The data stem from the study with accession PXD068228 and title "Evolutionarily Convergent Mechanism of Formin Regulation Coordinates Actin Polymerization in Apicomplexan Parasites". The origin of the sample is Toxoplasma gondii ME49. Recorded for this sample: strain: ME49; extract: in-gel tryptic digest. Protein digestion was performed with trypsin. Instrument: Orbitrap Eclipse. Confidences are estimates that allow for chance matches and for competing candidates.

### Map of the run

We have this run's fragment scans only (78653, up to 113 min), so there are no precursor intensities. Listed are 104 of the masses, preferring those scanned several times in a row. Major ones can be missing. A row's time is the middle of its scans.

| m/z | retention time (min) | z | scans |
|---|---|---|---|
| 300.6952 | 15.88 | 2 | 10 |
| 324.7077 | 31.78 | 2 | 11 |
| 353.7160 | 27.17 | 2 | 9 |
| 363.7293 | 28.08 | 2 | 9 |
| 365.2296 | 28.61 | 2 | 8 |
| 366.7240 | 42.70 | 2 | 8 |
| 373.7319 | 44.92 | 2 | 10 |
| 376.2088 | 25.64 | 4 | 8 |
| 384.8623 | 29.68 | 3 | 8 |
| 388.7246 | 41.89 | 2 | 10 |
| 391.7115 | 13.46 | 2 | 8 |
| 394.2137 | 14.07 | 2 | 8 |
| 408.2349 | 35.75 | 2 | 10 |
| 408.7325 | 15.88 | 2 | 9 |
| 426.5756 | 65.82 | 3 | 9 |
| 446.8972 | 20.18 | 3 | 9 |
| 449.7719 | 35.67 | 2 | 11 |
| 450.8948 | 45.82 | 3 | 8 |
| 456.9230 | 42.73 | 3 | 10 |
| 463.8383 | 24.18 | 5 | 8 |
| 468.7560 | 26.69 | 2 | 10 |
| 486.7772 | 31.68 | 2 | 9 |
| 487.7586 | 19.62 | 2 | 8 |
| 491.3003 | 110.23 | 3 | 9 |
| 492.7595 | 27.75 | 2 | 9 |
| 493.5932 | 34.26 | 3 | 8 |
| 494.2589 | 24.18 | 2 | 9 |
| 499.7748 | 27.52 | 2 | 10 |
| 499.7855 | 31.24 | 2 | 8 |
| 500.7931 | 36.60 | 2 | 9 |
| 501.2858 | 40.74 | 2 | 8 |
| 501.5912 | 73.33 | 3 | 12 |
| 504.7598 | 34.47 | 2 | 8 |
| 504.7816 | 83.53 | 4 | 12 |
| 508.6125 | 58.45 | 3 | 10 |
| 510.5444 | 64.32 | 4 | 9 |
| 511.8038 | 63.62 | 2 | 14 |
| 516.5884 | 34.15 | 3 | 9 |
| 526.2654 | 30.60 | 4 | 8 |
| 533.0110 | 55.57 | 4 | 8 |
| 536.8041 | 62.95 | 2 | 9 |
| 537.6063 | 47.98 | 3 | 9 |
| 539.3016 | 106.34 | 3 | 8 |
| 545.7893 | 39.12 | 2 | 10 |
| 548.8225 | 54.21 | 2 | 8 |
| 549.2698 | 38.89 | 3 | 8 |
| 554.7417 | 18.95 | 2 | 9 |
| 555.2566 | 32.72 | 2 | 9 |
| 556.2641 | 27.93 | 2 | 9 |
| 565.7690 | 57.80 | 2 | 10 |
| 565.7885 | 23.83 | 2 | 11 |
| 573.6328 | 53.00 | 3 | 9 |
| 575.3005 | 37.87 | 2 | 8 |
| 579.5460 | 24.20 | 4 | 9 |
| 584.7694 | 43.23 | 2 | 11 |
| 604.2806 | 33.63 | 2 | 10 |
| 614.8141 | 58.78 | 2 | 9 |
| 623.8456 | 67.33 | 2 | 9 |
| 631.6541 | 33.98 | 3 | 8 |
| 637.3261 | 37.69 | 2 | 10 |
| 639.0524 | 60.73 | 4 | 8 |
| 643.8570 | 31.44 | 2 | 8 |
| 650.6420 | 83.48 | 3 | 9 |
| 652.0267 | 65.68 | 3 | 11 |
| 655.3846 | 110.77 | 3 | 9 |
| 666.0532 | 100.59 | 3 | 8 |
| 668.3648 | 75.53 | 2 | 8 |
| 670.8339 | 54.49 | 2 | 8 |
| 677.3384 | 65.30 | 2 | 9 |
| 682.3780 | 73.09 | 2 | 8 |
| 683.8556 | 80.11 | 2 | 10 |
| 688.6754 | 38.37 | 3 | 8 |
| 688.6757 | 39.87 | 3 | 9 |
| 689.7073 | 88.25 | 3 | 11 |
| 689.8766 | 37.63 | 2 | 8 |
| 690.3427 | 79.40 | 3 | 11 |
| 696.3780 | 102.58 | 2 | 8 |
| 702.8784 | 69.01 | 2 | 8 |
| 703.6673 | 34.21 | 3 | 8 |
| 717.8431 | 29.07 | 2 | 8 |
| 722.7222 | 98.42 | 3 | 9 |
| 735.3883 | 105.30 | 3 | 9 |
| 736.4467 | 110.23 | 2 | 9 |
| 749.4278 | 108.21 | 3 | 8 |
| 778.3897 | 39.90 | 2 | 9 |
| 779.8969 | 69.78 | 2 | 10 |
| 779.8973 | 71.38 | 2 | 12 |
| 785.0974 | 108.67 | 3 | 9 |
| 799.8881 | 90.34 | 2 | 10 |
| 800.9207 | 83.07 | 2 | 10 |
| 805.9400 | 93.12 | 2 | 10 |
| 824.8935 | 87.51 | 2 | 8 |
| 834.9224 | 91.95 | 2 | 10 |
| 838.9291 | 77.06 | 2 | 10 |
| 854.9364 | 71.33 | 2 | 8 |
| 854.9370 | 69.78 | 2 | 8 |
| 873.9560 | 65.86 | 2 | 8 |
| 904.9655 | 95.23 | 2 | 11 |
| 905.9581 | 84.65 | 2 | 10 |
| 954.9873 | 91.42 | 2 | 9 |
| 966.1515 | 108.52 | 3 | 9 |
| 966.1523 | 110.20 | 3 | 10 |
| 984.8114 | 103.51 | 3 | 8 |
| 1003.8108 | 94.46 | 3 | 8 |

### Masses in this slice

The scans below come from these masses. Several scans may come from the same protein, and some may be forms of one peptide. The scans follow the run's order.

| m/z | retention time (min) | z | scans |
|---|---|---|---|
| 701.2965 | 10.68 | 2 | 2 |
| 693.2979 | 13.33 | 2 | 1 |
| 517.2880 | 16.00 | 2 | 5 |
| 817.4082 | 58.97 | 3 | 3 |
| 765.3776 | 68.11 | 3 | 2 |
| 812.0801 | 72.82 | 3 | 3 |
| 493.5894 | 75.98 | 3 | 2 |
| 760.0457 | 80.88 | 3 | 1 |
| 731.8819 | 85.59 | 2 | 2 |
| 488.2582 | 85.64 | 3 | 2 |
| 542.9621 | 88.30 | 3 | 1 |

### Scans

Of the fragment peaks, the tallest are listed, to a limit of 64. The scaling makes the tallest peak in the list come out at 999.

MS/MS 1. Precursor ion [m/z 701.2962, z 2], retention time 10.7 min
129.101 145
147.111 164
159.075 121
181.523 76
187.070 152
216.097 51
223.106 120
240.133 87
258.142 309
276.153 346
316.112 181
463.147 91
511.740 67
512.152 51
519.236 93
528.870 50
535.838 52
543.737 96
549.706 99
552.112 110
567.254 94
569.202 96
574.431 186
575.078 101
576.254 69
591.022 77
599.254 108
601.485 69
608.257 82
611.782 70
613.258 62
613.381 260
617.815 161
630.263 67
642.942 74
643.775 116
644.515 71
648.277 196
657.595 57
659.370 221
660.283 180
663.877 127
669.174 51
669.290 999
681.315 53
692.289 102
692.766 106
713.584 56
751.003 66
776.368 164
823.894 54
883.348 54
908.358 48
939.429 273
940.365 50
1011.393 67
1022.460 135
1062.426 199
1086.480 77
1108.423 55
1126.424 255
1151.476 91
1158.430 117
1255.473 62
Rank 1: DAEM[+15.9949]YKEQDEK - 99%
Fragment matches:
y1 +K 147.111
y2 +E 276.153
y4 +QD 519.236
y5 +E 648.277
y6 +K 776.368
y7 +Y 939.429
y8 +M[+15.9949] 1086.480
y8++ 543.737
y9++ +E 608.257
y10++ +A 643.775
b2 +DA 187.070
b3 +E 316.112
b4 +M[+15.9949] 463.147
b7 +YKE 883.348
b8 +Q 1011.393
b9 +D 1126.424
b10 +E 1255.473
y1-H2O 129.101
y2-H2O 258.142
y5-H2O 630.263
y8-CH4SO++ 511.740
y9-H2O++ 599.254
b9-CH4SO 1062.426
b9-H2O 1108.423
a2 159.075
precursor-CH4SO++ 669.290
precursor-H2O++ 692.289

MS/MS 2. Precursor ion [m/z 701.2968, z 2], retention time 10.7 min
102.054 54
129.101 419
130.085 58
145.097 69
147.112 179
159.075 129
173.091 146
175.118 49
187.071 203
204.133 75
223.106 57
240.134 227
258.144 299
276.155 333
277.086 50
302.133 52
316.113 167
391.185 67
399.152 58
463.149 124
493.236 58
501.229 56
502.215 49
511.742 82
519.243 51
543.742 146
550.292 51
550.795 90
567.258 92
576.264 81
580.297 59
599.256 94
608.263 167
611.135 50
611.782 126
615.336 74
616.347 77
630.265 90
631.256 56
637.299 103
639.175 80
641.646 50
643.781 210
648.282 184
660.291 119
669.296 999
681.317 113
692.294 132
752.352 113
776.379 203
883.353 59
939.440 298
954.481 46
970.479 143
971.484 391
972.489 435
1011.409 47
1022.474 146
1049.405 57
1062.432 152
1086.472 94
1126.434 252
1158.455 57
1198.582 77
Same precursor as scan 1 and at about the same time. The peaks in common include that scan's y4, y5, y6, y7, y8, y8++, y9++ and y10++.
Rank 1: DAEM[+15.9949]YKEQDEK - 99%
Fragment matches:
y1 +K 147.112
y2 +E 276.155
y3 +D 391.185
y4 +Q 519.243
y5 +E 648.282
y6 +K 776.379
y7 +Y 939.440
y8 +M[+15.9949] 1086.472
y8++ 543.742
y9++ +E 608.263
y10++ +A 643.781
b2 +DA 187.071
b3 +E 316.113
b4 +M[+15.9949] 463.149
b7 +YKE 883.353
b8 +Q 1011.409
b9 +D 1126.434
y1-H2O 129.101
y1-NH3 130.085
y2-H2O 258.144
y4-H2O 501.229
y4-NH3 502.215
y5-NH3 631.256
y8-CH4SO 1022.474
y8-CH4SO++ 511.742
y9-CH4SO++ 576.264
y9-H2O++ 599.256
y10-CH4SO++ 611.782
b4-CH4SO 399.152
b9-CH4SO 1062.432
a2 159.075
precursor-CH4SO++ 669.296
precursor-H2O++ 692.294
internal-EM[+15.9949] 277.086
E immonium 102.054

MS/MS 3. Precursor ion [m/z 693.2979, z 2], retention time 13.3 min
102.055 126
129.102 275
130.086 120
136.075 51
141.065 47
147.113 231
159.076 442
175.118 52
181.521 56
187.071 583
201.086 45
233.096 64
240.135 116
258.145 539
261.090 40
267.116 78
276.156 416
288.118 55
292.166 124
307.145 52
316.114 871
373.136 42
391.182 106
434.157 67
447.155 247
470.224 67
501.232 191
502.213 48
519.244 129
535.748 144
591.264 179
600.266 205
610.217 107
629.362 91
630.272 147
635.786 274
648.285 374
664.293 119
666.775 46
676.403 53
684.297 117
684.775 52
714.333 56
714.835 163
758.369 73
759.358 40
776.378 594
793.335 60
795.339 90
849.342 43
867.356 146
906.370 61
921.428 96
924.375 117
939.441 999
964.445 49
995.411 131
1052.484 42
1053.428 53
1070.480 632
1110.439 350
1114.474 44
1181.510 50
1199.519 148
Relative to scan 1, this peptide measures about 16.00 Da lighter. Recurring here: scan 1's b2, b3, y1, y2, y4, y5, y6 and y7. Moved by the same mass: that scan's b4 to 447.155, b7 to 867.356, b8 to 995.411, b9 to 1110.439, y8 to 1070.480.
Rank 1: DAEMYKEQDEK - 99%
Fragment matches:
y1 +K 147.113
y2 +E 276.156
y3 +D 391.182
y4 +Q 519.244
y5 +E 648.285
y6 +K 776.378
y7 +Y 939.441
y7++ 470.224
y8 +M 1070.480
y8++ 535.748
y9 +E 1199.519
y9++ 600.266
y10++ +A 635.786
b2 +DA 187.071
b3 +E 316.114
b4 +M 447.155
b5 +Y 610.217
b7 +KE 867.356
b8 +Q 995.411
b9 +D 1110.439
y1-H2O 129.102
y1-NH3 130.086
y2-H2O 258.145
y4-H2O 501.232
y4-NH3 502.213
y5-H2O 630.272
y6-H2O 758.369
y6-NH3 759.358
y7-H2O 921.428
y9-H2O 1181.510
y9-H2O++ 591.264
b7-H2O 849.342
a2 159.076
a3 288.118
precursor-H2O++ 684.297
internal-AE 201.086
internal-EM-CO 233.096
internal-EM 261.090
internal-YK 292.166
internal-EQD 373.136
E immonium 102.055
Y immonium 136.075

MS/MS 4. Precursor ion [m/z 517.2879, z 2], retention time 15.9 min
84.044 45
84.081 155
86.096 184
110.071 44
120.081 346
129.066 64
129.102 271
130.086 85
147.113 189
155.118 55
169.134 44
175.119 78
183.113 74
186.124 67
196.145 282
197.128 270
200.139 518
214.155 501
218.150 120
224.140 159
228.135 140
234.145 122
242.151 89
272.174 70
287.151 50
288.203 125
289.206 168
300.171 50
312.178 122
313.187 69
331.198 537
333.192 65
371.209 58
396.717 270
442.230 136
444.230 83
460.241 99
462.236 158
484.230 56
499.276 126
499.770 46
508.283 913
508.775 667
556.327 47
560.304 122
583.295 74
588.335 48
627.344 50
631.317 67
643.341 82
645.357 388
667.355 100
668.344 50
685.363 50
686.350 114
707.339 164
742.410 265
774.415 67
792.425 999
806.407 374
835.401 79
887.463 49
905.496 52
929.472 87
Rank 1: QIFGKEPSK - 99%
Fragment matches:
y1 +K 147.113
y2 +S 234.145
y3 +P 331.198
y4 +E 460.241
y5 +K 588.335
y6 +G 645.357
y7 +F 792.425
y7++ 396.717
b2 +QI 242.151
b8 887.463
b8++ 444.230
y1-H2O 129.102
y1-NH3 130.086
y3-H2O 313.187
y4-H2O 442.230
y6-H2O 627.344
y7-H2O 774.415
b2-H2O 224.140
b3-H2O 371.209
b5-H2O 556.327
b6-H2O 685.363
b6-NH3 686.350
a2 214.155
precursor-H2O++ 508.283
precursor-NH3++ 508.775
internal-GK 186.124
internal-FGK 333.192
internal-FGKE 462.236
E-H2O immonium 84.044
K-NH3 immonium 84.081
L/I immonium 86.096
F immonium 120.081

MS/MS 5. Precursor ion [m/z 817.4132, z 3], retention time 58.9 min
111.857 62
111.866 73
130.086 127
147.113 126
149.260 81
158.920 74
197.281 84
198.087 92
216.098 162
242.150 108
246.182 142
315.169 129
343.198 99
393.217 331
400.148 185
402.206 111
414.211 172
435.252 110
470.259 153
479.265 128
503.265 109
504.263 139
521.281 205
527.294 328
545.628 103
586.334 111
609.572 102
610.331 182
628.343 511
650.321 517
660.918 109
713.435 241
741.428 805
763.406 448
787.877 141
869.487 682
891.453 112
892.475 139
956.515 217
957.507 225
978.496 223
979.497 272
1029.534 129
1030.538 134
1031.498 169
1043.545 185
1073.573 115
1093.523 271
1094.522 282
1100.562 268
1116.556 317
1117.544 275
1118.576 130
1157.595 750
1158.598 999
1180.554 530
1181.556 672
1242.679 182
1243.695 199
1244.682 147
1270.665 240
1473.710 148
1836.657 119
Rank 1: RQEITIQSSGGLSDSQIEQM[+15.9949]VK - 99%
Fragment matches:
y1 +K 147.113
y2 +V 246.182
y3 +M[+15.9949] 393.217
y4 +Q 521.281
y5 +E 650.321
y6 +I 763.406
y7 +Q 891.453
y8 +S 978.496
y9 +D 1093.523
y10 +S 1180.554
b3 +RQE 414.211
b4 +I 527.294
b5 +T 628.343
b6 +I 741.428
b7 +Q 869.487
b7++ 435.252
b8 +S 956.515
b9 +S 1043.545
b10 +G 1100.562
b11 +G 1157.595
b12 +L 1270.665
y1-NH3 130.086
y4-H2O 503.265
y10-CH4SO 1116.556
b5-H2O 610.331
b20-NH3++ 1094.522
a6 713.435
a12 1242.679
internal-QS-H2O 198.087
internal-QS 216.098
internal-IQ 242.150
internal-SGGL 315.169
internal-TIQ 343.198
y8 isotope 979.497
b11 isotope 1158.598
y10 isotope 1181.556

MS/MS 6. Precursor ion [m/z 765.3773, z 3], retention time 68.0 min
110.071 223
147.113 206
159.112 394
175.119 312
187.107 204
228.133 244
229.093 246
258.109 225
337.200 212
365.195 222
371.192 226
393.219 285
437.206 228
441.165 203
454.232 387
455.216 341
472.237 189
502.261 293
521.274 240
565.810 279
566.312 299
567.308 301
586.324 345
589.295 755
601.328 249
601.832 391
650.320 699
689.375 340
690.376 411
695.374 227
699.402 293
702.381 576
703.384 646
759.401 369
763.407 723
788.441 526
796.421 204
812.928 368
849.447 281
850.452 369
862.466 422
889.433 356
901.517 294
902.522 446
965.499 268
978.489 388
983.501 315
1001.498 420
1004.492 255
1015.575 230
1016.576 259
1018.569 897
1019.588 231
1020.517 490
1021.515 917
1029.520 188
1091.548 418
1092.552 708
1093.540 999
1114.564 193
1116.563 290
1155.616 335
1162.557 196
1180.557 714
Relative to scan 5, the neutral mass is about 156.11 Da lighter. Recurring here: scan 5's y1, y3, y4, y5, y6, y8, y9 and y10. Moved by the same mass: that scan's b3 to 258.109 (b2 here), b4 to 371.192 (b3 here), b5 to 472.237 (b4 here), b11 to 1001.498 (b10 here), b12 to 1114.564 (b11 here).
Rank 1: QEITIQSSGGLSDSQIEQM[+15.9949]VK - 99%
Fragment matches:
y1 +K 147.113
y3 +M[+15.9949]V 393.219
y4 +Q 521.274
y5 +E 650.320
y6 +I 763.407
y8 +SQ 978.489
y9 +D 1093.540
y10 +S 1180.557
b2 +QE 258.109
b3 +I 371.192
b4 +T 472.237
b10 1001.498
b11 +L 1114.564
y5-CH4SO 586.324
y6-CH4SO 699.402
y9-CH4SO 1029.520
y10-CH4SO 1116.563
y10-H2O 1162.557
b4-H2O 454.232
b4-NH3 455.216
b5-H2O 567.308
b6-H2O 695.374
internal-GGL 228.133

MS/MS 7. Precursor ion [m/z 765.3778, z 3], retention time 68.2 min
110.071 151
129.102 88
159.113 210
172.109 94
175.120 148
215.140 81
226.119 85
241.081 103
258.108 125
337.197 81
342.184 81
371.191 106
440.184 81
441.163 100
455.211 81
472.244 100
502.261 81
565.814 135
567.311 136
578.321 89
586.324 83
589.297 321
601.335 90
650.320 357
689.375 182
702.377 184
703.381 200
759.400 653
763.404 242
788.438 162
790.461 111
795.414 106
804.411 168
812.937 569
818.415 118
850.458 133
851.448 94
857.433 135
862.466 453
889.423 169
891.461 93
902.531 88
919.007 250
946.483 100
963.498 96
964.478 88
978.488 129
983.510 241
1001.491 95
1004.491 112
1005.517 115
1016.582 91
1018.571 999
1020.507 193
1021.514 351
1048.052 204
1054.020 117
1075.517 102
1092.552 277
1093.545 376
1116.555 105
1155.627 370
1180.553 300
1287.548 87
Same precursor as scan 6 and at about the same time. Shared peaks include scan 6's b2, b3, b4, b10, y5, y6, y8 and y10.
Rank 1: QEITIQSSGGLSDSQIEQM[+15.9949]VK - 90%
Fragment matches:
y5 650.320
y6 +I 763.404
y7 +Q 891.461
y8 +S 978.488
y10 +SD 1180.553
b2 +QE 258.108
b3 +I 371.191
b4 +T 472.244
b10 1001.491
y1-H2O 129.102
y5-CH4SO 586.324
y9-H2O 1075.517
y10-CH4SO 1116.555
b2-NH3 241.081
b4-NH3 455.211
b5-H2O 567.311

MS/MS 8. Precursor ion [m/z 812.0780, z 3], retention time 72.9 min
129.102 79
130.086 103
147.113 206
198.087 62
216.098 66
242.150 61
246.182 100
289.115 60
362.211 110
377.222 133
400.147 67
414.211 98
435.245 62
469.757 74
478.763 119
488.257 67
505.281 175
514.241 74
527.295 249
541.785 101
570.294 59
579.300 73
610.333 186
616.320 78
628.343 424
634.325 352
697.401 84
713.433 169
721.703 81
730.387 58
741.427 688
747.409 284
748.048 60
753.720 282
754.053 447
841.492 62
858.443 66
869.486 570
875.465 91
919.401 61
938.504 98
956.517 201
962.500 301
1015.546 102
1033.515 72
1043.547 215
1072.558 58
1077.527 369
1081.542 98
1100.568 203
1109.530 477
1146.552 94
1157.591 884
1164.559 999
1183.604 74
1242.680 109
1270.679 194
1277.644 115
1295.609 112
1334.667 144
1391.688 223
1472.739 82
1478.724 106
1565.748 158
Compared with scan 5, the neutral mass is about 16.01 Da lighter. Recurring here: that scan's b7++, b8, b9, b10, b11, b12, y1 and y2. Shifted by that mass: that scan's y4 to 505.281, y5 to 634.325, y6 to 747.409, y7 to 875.465, y8 to 962.500.
Rank 1: RQEITIQSSGGLSDSQIEQMVK - 99%
Fragment matches:
y1 +K 147.113
y2 +V 246.182
y3 +M 377.222
y4 +Q 505.281
y5 +E 634.325
y6 +I 747.409
y7 +Q 875.465
y8 +S 962.500
y9 +D 1077.527
y10 +S 1164.559
y11 +L 1277.644
y12 +G 1334.667
y13 +G 1391.688
y14 +S 1478.724
y15 +S 1565.748
b3 +RQE 414.211
b4 +I 527.295
b5 +T 628.343
b6 +I 741.427
b7 +Q 869.486
b7++ 435.245
b8 +S 956.517
b8++ 478.763
b9 +S 1043.547
b10 +G 1100.568
b11 +G 1157.591
b11++ 579.300
b12 +L 1270.679
b14 +SD 1472.739
y1-H2O 129.102
y1-NH3 130.086
y4-NH3 488.257
y5-H2O 616.320
y6-NH3 730.387
y7-NH3 858.443
y10-H2O 1146.552
b5-H2O 610.333
b6-H2O++ 362.211
b8-H2O 938.504
b8-H2O++ 469.757
b10-H2O++ 541.785
b11-H2O++ 570.294
a6 713.433
a7 841.492
a12 1242.680
internal-QS-H2O 198.087
internal-QS 216.098
internal-IQ 242.150
internal-SSGG 289.115

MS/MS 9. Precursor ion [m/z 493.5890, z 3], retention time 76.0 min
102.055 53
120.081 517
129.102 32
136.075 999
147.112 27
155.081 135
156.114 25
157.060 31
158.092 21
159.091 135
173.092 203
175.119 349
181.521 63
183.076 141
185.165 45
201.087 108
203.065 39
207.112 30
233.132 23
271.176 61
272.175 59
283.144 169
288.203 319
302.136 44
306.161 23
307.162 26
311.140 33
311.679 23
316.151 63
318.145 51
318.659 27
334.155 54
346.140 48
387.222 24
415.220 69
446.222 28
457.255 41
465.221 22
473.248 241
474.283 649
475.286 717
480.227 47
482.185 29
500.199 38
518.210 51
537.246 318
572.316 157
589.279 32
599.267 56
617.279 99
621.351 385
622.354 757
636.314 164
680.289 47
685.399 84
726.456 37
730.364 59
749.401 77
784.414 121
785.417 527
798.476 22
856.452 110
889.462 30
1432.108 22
Rank 1: SDLSDVILVGGM[+15.9949]TR - 99%
Fragment matches:
y1 +R 175.119
y4 +GM[+15.9949]T 480.227
y5 +G 537.246
y6 +V 636.314
y6++ 318.659
y7 +L 749.401
b2 +SD 203.065
b3 +L 316.151
b5 +SD 518.210
b6 +V 617.279
b7 +I 730.364
y1-NH3 158.092
y5-CH4SO 473.248
y6-CH4SO 572.316
y7-CH4SO 685.399
b5-H2O 500.199
b6-H2O 599.267

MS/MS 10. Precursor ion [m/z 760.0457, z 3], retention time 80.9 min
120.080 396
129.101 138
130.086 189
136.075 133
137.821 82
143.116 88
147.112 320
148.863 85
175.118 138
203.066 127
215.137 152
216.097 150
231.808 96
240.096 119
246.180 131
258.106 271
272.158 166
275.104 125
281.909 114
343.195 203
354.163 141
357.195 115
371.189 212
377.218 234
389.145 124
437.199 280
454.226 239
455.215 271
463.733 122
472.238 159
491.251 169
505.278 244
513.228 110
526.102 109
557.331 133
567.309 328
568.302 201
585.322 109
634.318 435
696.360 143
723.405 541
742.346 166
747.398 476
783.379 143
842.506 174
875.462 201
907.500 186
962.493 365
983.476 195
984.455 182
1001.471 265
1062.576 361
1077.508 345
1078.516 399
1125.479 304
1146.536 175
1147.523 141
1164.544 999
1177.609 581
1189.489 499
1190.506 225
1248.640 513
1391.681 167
Relative to scan 6, the neutral mass is about 15.99 Da lighter. Recurring here: scan 6's b2, b3, b4 and y1. Moved by the same mass: that scan's y3 to 377.218, y4 to 505.278, y5 to 634.318, y6 to 747.398, y8 to 962.493.
Rank 1: QEITIQSSGGLSDSQIEQMVK - 99%
Fragment matches:
y1 +K 147.112
y2 +V 246.180
y3 +M 377.218
y4 +Q 505.278
y5 +E 634.318
y6 +I 747.398
y7 +Q 875.462
y8 +S 962.493
y9 +D 1077.508
y10 +S 1164.544
y13 +GGL 1391.681
y15++ +SS 783.379
b2 +QE 258.106
b3 +I 371.189
b4 +T 472.238
b5 +I 585.322
b10 1001.471
y1-H2O 129.101
y1-NH3 130.086
y10-H2O 1146.536
y10-NH3 1147.523
b2-H2O 240.096
b3-NH3 354.163
b4-H2O 454.226
b4-NH3 455.215
b5-H2O 567.309
b5-NH3 568.302
b6-NH3 696.360
b10-H2O 983.476
b10-NH3 984.455
a3 343.195
internal-SD 203.066
internal-IT 215.137
internal-QS 216.097
internal-EQM 389.145
y9 isotope 1078.516

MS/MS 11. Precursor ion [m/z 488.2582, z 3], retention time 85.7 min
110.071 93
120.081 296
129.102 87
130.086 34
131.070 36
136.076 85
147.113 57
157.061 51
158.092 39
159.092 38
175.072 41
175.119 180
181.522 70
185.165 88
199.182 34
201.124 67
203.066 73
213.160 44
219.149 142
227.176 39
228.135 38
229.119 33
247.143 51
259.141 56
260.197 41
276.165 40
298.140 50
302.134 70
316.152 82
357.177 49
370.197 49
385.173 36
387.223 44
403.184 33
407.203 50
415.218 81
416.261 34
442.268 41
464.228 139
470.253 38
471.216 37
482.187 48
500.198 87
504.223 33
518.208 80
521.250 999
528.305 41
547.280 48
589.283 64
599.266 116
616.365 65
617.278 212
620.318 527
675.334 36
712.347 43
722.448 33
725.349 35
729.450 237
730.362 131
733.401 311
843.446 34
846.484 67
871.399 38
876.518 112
Against scan 9, the neutral mass is about 15.99 Da lighter. Recurring here: that scan's b2, b3, b5, b6, b7 and y1. Shifted by that mass: that scan's y4 to 464.228, y5 to 521.250, y6 to 620.318, y7 to 733.401.
Rank 1: SDLSDVILVGGMTR - 99%
Fragment matches:
y1 +R 175.119
y2 +T 276.165
y3 +M 407.203
y4 +G 464.228
y5 +G 521.250
y6 +V 620.318
y7 +L 733.401
y8 +I 846.484
b2 +SD 203.066
b3 +L 316.152
b4 +S 403.184
b5 +D 518.208
b6 +V 617.278
b7 +I 730.362
b8 +L 843.446
y1-NH3 158.092
y2-NH3 259.141
y5-NH3 504.223
b3-H2O 298.140
b4-H2O 385.173
b5-H2O 500.198
b6-H2O 599.266
b7-H2O 712.347
a2 175.072
a6 589.283
internal-VI-CO 185.165
internal-IL-CO 199.182
internal-LS 201.124
internal-VI 213.160
internal-IL 227.176
internal-DL 229.119
internal-SDV 302.134
internal-LSDV 415.218

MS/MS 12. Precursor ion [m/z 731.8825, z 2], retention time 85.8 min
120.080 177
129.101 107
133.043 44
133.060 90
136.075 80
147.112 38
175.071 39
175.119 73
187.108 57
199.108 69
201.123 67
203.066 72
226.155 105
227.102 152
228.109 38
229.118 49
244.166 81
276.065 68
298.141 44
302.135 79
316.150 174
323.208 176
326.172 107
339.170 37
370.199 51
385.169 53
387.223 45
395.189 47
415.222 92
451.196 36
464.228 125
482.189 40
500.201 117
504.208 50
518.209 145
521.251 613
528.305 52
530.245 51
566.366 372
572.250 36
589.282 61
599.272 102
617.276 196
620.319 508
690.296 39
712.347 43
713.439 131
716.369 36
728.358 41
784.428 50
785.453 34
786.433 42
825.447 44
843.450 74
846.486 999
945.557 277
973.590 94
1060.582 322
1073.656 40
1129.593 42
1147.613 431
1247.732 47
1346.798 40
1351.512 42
The same neutral mass as scan 11, in a different charge state and at about the same time. The peaks in common include scan 11's b5, b6, b8, y1, y4, y5, y6 and y8.
Rank 1: SDLSDVILVGGMTR - 99%
Fragment matches:
y1 +R 175.119
y4 +GMT 464.228
y5 +G 521.251
y6 +V 620.319
y8 +IL 846.486
y9 +V 945.557
y10 +D 1060.582
y11 +S 1147.613
b2 +SD 203.066
b3 +L 316.150
b5 +SD 518.209
b6 +V 617.276
b8 +IL 843.450
y7-NH3 716.369
y11-H2O 1129.593
b3-H2O 298.141
b4-H2O 385.169
b5-H2O 500.201
b6-H2O 599.272
b7-H2O 712.347
a2 175.071
a6 589.282
internal-LS 201.123
internal-DL 229.118
internal-SDV 302.135
internal-LSDV 415.222

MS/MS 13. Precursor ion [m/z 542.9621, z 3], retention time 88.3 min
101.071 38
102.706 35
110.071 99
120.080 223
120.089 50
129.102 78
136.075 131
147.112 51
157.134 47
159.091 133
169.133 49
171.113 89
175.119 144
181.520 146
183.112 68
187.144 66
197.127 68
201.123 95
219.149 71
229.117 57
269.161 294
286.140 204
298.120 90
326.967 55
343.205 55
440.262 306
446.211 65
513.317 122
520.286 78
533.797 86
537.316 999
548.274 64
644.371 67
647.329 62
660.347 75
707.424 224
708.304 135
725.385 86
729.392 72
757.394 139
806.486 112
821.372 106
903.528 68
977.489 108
Rank 1: M[+15.9949]LGQFDLVGIPPAPR - 99%
Fragment matches:
y1 +R 175.119
y3 +AP 343.205
y4 +P 440.262
y5 +P 537.316
y5++ 269.161
y7 +GI 707.424
y8 +V 806.486
b4 446.211
b6 +FD 708.304
b7 +L 821.372
b9 +VG 977.489
y5-NH3 520.286
b2-CH4SO 197.127
b7-CH4SO 757.394
internal-LG 171.113
internal-DL-CO 201.123
internal-DL 229.117
Q immonium 101.071
F immonium 120.080

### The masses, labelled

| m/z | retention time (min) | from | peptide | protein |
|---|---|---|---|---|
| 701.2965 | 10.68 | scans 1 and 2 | DAEM[+15.9949]YKEQDEK | Heat shock protein (A0A125YYP6) |
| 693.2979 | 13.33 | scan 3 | DAEMYKEQDEK | Heat shock protein (A0A125YYP6) |
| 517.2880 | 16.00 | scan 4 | QIFGKEPSK | Heat shock protein (A0A125YYP6) |
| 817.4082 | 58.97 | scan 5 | RQEITIQSSGGLSDSQIEQM[+15.9949]VK | Heat shock protein (A0A125YYP6) |
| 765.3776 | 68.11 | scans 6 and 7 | QEITIQSSGGLSDSQIEQM[+15.9949]VK | Heat shock protein (A0A125YYP6) |
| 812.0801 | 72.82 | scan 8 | RQEITIQSSGGLSDSQIEQMVK | Heat shock protein (A0A125YYP6) |
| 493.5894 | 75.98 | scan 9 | SDLSDVILVGGM[+15.9949]TR | Heat shock protein (A0A125YYP6) |
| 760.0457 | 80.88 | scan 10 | QEITIQSSGGLSDSQIEQMVK | Heat shock protein (A0A125YYP6) |
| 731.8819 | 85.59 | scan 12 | SDLSDVILVGGMTR | Heat shock protein (A0A125YYP6) |
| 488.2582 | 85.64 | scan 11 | SDLSDVILVGGMTR | Heat shock protein (A0A125YYP6) |
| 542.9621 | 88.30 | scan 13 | M[+15.9949]LGQFDLVGIPPAPR | Heat shock protein (A0A125YYP6) |

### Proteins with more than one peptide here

- Scans 1, 2, 3, 4, 5, 6, 7, 8, 9, 10, 11, 12 and 13: 6 peptides of Heat shock protein (TGME49_251780, A0A125YYP6). These scans cover residues 432-445, 455-463, 553-567 and 596-628 of its 728 residues.